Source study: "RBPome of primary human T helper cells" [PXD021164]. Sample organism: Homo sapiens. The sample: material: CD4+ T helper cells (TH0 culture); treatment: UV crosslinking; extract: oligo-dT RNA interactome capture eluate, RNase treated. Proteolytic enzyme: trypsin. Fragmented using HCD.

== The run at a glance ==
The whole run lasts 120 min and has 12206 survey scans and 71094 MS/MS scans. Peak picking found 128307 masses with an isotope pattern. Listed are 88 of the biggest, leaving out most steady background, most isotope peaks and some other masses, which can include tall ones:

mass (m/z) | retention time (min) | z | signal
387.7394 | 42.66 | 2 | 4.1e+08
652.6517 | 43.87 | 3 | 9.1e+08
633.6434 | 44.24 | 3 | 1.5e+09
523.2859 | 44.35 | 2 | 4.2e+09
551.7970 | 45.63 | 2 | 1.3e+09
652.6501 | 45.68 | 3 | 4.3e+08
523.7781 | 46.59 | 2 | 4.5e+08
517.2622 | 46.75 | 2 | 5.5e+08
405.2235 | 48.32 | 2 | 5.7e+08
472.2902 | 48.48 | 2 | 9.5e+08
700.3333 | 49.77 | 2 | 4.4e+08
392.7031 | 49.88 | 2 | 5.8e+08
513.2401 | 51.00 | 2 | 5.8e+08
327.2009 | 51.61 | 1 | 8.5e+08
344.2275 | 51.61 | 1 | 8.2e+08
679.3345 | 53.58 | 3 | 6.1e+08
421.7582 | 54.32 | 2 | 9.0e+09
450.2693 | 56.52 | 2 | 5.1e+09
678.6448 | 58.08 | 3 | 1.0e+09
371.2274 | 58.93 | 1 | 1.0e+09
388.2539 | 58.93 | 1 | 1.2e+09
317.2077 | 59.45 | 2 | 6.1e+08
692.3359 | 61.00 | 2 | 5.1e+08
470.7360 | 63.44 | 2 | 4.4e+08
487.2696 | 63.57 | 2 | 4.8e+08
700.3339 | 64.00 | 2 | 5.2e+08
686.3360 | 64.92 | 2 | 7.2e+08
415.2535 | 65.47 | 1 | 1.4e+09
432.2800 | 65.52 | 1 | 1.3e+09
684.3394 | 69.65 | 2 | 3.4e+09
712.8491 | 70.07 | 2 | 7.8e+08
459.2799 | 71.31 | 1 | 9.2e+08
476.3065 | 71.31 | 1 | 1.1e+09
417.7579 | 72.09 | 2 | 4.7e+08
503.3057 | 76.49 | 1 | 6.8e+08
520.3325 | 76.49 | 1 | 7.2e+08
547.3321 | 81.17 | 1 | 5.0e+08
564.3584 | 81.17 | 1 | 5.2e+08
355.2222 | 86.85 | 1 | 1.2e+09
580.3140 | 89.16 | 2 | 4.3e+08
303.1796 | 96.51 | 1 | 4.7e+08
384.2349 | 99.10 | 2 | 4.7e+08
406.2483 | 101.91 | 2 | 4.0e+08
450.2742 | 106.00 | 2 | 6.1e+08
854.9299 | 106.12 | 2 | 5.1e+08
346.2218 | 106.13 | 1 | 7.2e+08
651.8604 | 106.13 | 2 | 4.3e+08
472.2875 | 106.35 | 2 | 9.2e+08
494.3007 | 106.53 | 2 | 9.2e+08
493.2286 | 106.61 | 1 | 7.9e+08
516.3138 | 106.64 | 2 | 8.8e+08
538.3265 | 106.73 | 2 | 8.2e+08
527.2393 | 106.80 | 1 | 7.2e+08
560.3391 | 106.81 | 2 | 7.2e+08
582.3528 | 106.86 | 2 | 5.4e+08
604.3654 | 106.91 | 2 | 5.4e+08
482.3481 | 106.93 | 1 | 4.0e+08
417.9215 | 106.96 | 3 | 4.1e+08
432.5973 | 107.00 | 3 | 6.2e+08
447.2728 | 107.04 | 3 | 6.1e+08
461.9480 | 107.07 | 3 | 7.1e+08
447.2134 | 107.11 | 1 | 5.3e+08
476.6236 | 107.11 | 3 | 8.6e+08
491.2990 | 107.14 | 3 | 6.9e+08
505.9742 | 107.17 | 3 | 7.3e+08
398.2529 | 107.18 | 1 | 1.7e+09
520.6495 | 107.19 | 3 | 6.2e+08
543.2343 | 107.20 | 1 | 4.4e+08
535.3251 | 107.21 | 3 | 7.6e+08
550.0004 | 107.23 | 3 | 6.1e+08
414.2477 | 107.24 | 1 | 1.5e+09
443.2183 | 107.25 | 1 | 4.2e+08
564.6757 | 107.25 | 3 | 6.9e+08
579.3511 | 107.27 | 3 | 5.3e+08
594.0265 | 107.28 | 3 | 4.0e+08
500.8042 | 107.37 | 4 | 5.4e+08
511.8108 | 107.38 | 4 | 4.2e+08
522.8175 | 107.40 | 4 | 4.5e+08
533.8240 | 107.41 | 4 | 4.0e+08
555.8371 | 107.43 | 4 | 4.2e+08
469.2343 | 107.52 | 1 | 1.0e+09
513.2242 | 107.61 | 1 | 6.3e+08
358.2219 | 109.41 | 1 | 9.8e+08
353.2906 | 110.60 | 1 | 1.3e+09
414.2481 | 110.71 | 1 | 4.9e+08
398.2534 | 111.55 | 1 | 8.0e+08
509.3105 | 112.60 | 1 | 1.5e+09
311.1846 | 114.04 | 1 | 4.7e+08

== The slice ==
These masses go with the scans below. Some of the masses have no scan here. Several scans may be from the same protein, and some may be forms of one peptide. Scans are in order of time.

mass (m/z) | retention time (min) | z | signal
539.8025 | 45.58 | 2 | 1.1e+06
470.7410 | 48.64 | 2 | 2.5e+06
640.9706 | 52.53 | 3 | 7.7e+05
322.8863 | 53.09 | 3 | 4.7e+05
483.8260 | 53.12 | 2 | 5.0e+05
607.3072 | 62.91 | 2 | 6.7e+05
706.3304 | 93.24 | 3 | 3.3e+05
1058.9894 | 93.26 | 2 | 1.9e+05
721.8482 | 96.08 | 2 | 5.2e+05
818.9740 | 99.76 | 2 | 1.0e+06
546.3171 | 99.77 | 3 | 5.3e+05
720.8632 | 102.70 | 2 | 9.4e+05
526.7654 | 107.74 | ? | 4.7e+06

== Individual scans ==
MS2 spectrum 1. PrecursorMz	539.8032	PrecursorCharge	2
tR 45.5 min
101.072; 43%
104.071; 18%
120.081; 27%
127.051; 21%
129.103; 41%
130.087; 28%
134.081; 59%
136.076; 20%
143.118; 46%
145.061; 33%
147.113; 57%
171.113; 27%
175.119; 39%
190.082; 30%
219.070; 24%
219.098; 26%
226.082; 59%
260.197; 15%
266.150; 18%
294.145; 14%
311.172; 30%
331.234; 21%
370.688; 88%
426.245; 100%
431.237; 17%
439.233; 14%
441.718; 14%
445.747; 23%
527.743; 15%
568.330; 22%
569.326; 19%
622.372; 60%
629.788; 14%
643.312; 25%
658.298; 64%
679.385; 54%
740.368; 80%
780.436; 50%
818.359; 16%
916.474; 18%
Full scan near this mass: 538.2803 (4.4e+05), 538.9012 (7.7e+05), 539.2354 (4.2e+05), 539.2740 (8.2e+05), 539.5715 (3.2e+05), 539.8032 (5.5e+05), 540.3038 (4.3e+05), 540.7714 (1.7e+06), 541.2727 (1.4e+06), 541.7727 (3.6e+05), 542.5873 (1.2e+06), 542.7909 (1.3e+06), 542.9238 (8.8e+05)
Explained peaks: y1 +R = 175.12, y4 +PPG = 426.25, y6 +PV = 622.37, y7 +G = 679.39, y8 +T = 780.44, b2 +GL = 171.11, y9-H2O++ = 445.75, b5-H2O = 439.23, a2 = 143.12, imm. Q = 101.07
First choice: GLQTGPVPPGR
Reliability: confident
Competing matches: none found
From: G-rich sequence factor 1 (GRSF1, Q12849)

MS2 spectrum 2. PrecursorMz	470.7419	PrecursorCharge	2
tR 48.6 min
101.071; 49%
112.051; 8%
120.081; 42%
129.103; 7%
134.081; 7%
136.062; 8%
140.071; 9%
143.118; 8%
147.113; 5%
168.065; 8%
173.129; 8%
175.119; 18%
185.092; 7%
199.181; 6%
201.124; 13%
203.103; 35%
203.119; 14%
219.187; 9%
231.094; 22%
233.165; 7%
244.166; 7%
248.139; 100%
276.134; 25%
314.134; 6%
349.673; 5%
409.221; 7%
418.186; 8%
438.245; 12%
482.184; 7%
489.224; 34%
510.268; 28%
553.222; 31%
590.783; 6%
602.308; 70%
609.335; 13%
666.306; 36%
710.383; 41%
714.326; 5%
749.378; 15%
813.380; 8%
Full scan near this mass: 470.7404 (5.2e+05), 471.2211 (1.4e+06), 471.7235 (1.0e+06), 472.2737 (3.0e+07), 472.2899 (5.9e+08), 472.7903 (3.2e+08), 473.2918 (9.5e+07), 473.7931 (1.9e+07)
Explained peaks: y1 +R = 175.12, y3 +SF = 409.22, y4 +T = 510.27, y5 +V = 609.34, y6 +T = 710.38, b2 +TE = 231.09, b3-H2O = 314.13, a2 = 203.10, imm. F = 120.08
First choice: TETVTSFR
Reliability: confident
Competing matches: none found
From: DNA-dependent protein kinase catalytic subunit (PRKDC, P78527)

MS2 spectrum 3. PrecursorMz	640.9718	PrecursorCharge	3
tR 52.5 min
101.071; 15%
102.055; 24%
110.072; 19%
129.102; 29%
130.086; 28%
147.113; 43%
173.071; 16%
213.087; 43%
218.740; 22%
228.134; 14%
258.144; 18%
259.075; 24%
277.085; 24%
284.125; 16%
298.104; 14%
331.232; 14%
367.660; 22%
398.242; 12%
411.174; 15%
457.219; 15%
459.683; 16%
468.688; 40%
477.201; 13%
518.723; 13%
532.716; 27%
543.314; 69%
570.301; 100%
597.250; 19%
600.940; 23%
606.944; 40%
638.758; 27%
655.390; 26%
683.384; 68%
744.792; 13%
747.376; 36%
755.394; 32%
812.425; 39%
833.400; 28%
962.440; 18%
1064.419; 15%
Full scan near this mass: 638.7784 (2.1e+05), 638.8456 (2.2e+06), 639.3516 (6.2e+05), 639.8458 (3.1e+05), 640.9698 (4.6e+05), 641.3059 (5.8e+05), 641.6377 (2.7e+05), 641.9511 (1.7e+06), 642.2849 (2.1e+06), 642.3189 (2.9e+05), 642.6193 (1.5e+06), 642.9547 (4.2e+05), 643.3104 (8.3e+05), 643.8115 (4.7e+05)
Explained peaks: y1 +K = 147.11, y7 = 833.40, y8 +E = 962.44, b4 = 457.22, b5 +L = 570.30, b6 +I = 683.38, b7 +E = 812.43, y1-H2O = 129.10, y1-NH3 = 130.09, y2-NH3 = 258.14, a6 = 655.39, imm. Q = 101.07, imm. E = 102.06
First choice: (cam)-RGDALIEM(ox)ESEQDVQK
Reliability: unlikely
Competing matches: RGD(cam)ALIEM(ox)ESEQDVQK - unlikely
From: G-rich sequence factor 1 (GRSF1, Q12849), if the peptide is right

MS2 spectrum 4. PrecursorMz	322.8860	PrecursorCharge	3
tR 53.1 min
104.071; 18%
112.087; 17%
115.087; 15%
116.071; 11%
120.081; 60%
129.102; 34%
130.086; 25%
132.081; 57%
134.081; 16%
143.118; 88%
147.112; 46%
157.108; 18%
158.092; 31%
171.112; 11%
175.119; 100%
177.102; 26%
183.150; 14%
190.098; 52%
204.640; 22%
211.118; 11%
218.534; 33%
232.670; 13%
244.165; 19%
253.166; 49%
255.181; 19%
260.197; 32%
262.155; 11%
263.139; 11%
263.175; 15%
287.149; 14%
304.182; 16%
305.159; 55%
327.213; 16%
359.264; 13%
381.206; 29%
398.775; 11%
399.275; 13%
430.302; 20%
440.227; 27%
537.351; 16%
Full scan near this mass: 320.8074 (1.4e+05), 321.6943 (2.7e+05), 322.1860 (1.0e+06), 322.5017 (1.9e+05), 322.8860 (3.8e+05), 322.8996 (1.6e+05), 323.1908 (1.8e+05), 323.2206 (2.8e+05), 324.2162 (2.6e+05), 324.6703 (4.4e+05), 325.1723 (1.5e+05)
Explained peaks: y1 +K = 147.11, y2 +I = 260.20, y3 +V = 359.26, y4 +A = 430.30, y7++ +RPI = 398.78, b1 +(cam)-L = 171.11, b2 +R = 327.21, b4 +PI = 537.35, y1-H2O = 129.10, y1-NH3 = 130.09, a1 = 143.12, imm. R-NH3 = 112.09
First choice: (cam)-LRPIAVIK
Reliability: probable
Competing matches: none found
From: RNA-splicing ligase RtcB homolog (RTCB, Q9Y3I0)

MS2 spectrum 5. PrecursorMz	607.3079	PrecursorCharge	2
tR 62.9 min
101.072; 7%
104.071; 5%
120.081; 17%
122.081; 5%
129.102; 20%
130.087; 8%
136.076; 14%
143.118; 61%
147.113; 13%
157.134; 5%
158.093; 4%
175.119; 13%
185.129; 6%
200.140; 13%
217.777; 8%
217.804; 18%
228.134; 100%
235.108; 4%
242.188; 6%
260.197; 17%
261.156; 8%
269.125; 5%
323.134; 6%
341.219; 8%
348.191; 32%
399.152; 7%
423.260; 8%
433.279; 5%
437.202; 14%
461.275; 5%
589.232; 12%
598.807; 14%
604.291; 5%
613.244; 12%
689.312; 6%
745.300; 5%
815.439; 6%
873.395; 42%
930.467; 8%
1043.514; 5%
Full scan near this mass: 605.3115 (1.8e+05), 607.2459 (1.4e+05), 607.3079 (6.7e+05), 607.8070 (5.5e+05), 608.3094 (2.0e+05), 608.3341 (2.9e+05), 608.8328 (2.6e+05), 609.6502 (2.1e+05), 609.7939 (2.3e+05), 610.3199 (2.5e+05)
Explained peaks: y1 +K = 147.11, y2 +N = 261.16, y5 +EVD = 604.29, y8 +PGD = 873.40, y8++ = 437.20, b2 +(cam)-LG = 228.13, b3 +L = 341.22, y1-H2O = 129.10, y1-NH3 = 130.09, a1 = 143.12, a2 = 200.14, int PGDE = 399.15, int PGDEVD = 613.24
First choice: (cam)-LGLPGDEVDNK
Reliability: likely
Competing matches: none found
From: DNA-dependent protein kinase catalytic subunit (PRKDC, P78527), if the peptide is right

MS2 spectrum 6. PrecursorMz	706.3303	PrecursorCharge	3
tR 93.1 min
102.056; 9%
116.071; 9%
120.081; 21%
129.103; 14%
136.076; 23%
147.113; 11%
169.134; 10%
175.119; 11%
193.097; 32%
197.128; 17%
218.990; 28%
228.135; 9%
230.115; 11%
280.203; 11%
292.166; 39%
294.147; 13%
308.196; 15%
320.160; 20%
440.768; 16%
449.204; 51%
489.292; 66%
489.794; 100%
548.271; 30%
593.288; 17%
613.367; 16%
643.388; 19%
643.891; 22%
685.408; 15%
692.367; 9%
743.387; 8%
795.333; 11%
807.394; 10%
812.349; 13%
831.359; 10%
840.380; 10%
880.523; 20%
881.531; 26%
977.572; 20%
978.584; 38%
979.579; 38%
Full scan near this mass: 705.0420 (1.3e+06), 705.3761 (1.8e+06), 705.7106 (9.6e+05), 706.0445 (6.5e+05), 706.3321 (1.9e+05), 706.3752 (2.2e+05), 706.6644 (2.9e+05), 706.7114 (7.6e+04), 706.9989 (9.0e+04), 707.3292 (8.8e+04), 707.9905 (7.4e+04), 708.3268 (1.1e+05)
Explained peaks: y1 +K = 147.11, y2 +M(ox) = 294.15, y6 = 692.37, y7 +D = 807.39, b2 +(cam)-YV = 320.16, b3 +E = 449.20, b4 +V = 548.27, b6 +YE = 840.38, y1-H2O = 129.10, a1 = 193.10, a2 = 292.17, imm. E = 102.06, imm. Y = 136.08
First choice: (cam)-YVEVYEINNEDVDALM(ox)K
Reliability: likely
Competing matches: none found
From: G-rich sequence factor 1 (GRSF1, Q12849), if the peptide is right

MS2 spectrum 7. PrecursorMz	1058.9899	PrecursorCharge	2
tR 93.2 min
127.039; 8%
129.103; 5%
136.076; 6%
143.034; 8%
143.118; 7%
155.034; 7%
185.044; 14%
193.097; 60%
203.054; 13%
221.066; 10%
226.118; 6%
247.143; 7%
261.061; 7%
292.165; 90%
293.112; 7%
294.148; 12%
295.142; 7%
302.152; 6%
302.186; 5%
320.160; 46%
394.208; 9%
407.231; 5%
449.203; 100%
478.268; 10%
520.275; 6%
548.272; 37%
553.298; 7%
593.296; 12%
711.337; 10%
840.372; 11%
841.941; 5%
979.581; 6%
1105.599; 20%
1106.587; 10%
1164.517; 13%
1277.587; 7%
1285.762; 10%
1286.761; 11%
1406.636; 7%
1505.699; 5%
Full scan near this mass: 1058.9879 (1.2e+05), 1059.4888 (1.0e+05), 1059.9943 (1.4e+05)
Explained peaks: y2 +M(ox)K = 294.15, y3 +L = 407.23, y4 +A = 478.27, y5 +D = 593.30, y10 = 1164.52, y12 +EI = 1406.64, b2 +(cam)-YV = 320.16, b3 +E = 449.20, b4 +V = 548.27, b5 +Y = 711.34, b6 +E = 840.37, y1-H2O = 129.10, y13-CH4SO = 1505.70, b2-H2O = 302.15, a1 = 193.10, a2 = 292.17, a4 = 520.28, int YE = 293.11, imm. Y = 136.08
First choice: (cam)-YVEVYEINNEDVDALM(ox)K
Reliability: likely
Competing matches: none found
From: G-rich sequence factor 1 (GRSF1, Q12849), if the peptide is right

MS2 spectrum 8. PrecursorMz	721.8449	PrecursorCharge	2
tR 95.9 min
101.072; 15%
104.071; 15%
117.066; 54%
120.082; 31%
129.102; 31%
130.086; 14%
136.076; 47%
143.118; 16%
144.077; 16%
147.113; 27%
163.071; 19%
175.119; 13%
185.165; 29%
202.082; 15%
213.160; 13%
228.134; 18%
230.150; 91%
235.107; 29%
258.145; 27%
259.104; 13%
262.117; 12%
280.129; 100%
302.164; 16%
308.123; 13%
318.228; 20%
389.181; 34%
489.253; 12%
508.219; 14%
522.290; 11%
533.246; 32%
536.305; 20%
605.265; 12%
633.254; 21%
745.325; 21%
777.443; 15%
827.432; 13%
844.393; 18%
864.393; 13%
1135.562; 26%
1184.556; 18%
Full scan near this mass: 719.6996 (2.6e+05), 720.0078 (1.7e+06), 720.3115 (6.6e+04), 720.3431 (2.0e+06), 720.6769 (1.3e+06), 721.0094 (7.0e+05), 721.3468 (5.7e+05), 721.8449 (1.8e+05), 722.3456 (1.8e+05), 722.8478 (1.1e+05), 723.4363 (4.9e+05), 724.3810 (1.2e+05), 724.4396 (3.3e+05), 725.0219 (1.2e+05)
Explained peaks: y1 +K = 147.11, y4 +FLE = 536.31, y6 +LQ = 777.44, y9 +NDE = 1135.56, b2 +(cam)-SY = 308.12, y1-H2O = 129.10, y1-NH3 = 130.09, y2-H2O = 258.15, a1 = 117.07, a2 = 280.13, imm. Q = 101.07, imm. F = 120.08, imm. Y = 136.08
First choice: (cam)-SYNDELQFLEK
Reliability: unlikely
Competing matches: none found
From: RNA-splicing ligase RtcB homolog (RTCB, Q9Y3I0), if the peptide is right

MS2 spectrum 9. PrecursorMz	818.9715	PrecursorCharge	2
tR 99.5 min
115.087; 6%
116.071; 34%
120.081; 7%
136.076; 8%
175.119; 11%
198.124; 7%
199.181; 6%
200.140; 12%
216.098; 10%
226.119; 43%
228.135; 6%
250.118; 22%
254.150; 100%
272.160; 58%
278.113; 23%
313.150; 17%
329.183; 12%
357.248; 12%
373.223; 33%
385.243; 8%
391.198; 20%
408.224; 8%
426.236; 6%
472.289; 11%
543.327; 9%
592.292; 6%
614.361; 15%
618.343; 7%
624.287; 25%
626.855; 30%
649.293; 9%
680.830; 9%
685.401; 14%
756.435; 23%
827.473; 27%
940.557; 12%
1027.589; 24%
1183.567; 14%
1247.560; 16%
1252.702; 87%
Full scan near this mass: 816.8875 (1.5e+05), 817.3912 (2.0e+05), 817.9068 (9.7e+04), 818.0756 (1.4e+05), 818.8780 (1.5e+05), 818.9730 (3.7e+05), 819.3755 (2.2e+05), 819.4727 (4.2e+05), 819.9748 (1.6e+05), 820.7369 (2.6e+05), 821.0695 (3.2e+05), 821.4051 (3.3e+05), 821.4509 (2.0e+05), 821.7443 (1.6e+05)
Explained peaks: y1 +R = 175.12, y3 +PT = 373.22, y4 +V = 472.29, y5 +A = 543.33, y6 +A = 614.36, y7 +A = 685.40, y8 +A = 756.44, y9 +A = 827.47, y10 +L = 940.56, y11 +S = 1027.59, y13 +PQ = 1252.70, y13++ = 626.86, b3 +ASL = 272.16, b4 +L = 385.24, y13-NH3++ = 618.34, b3-H2O = 254.15, a4 = 357.25, int PQ-CO = 198.12, int QS = 216.10, int PQ = 226.12, int PQS = 313.15, int QSL = 329.18, int LPQS = 426.24
First choice: ASLLPQSLAAAAAVPTR
Reliability: confident
Competing matches: none found
From: G-rich sequence factor 1 (GRSF1, Q12849)

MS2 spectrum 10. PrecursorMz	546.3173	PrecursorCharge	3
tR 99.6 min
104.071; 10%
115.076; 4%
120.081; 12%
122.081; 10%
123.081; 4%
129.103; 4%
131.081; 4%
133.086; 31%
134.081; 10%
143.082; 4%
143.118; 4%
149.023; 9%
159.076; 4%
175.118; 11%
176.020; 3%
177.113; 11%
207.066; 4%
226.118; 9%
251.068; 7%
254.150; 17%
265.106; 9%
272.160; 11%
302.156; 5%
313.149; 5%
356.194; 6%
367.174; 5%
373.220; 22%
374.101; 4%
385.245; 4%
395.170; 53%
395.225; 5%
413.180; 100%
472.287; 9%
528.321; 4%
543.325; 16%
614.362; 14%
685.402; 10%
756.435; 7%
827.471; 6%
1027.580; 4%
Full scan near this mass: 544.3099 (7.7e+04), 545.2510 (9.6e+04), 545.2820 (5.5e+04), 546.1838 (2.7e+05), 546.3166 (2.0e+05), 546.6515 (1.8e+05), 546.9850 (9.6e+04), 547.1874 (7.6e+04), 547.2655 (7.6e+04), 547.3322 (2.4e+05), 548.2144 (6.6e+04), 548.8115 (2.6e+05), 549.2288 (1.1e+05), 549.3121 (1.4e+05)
The same neutral mass as scan 9, in a different charge state and at about the same time. Shared peaks include that scan's y3, y4, y5, y6, y7, y8, y9 and y11.
Explained peaks: y1 +R = 175.12, y3 +PT = 373.22, y4 +V = 472.29, y5 +A = 543.33, y6 +A = 614.36, y7 +A = 685.40, y8 +A = 756.44, y9 +A = 827.47, y11 +SL = 1027.58, b2 +AS = 159.08, b3 +L = 272.16, b4 +L = 385.25, y3-NH3 = 356.19, b3-H2O = 254.15, a2 = 131.08, int PQS = 313.15
First choice: ASLLPQSLAAAAAVPTR
Reliability: confident
Competing matches: none found
From: G-rich sequence factor 1 (GRSF1, Q12849)

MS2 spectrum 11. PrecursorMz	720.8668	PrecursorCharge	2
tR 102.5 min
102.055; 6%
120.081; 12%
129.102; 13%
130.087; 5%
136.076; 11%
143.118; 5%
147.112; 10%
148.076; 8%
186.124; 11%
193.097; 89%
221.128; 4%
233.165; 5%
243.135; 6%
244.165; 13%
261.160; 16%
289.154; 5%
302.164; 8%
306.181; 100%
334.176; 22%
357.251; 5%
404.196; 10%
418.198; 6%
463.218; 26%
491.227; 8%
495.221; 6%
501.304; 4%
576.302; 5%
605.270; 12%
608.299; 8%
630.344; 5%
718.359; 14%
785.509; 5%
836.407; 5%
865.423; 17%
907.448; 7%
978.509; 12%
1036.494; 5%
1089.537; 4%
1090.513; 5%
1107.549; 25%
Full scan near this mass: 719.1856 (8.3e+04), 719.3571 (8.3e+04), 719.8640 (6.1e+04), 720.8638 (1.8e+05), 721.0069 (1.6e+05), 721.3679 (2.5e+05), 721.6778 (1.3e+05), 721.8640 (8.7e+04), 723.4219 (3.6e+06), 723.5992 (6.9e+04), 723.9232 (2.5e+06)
Explained peaks: y1 +K = 147.11, y2 +P = 244.17, y3 +C(cam) = 404.20, y4 +S = 491.23, y5 +N = 605.27, y6 +L = 718.36, y7 +F = 865.42, y8 +L = 978.51, y9 +E = 1107.55, b2 +(cam)-YI = 334.18, b3 +E = 463.22, b4 +L = 576.30, y1-H2O = 129.10, y1-NH3 = 130.09, y9-H2O = 1089.54, y9-NH3 = 1090.51, a1 = 193.10, a2 = 306.18, int LF-CO = 233.17, int IE = 243.14, int LF = 261.16, imm. E = 102.06, imm. F = 120.08, imm. Y = 136.08
First choice: (cam)-YIELFLNSC(cam)PK
Reliability: unlikely
Competing matches: none found
From: G-rich sequence factor 1 (GRSF1, Q12849), if the peptide is right

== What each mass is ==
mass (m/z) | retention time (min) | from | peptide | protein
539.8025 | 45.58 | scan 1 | GLQTGPVPPGR | GRSF1
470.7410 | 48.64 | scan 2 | TETVTSFR | PRKDC
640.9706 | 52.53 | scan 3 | (cam)-RGDALIEM(ox)ESEQDVQK (only a guess) | GRSF1, if the peptide is right
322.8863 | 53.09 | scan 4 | (cam)-LRPIAVIK | RTCB
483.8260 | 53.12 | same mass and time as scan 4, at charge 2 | (cam)-LRPIAVIK | RTCB
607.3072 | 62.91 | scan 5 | (cam)-LGLPGDEVDNK (uncertain) | PRKDC, if the peptide is right
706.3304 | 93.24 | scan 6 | (cam)-YVEVYEINNEDVDALM(ox)K (uncertain) | GRSF1, if the peptide is right
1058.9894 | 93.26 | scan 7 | (cam)-YVEVYEINNEDVDALM(ox)K (uncertain) | GRSF1, if the peptide is right
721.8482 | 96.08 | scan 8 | (cam)-SYNDELQFLEK (only a guess) | RTCB, if the peptide is right
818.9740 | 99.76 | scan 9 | ASLLPQSLAAAAAVPTR | GRSF1
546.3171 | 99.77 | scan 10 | ASLLPQSLAAAAAVPTR | GRSF1
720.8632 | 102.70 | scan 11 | (cam)-YIELFLNSC(cam)PK (only a guess) | GRSF1, if the peptide is right
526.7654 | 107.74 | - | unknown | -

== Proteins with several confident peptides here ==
- Scans 1, 9 and 10: 2 peptides of G-rich sequence factor 1 (GRSF1, Q12849). These scans cover residues 65-75 and 99-115 of its 480 residues. Scans 3, 6, 7 and 11 may belong here too.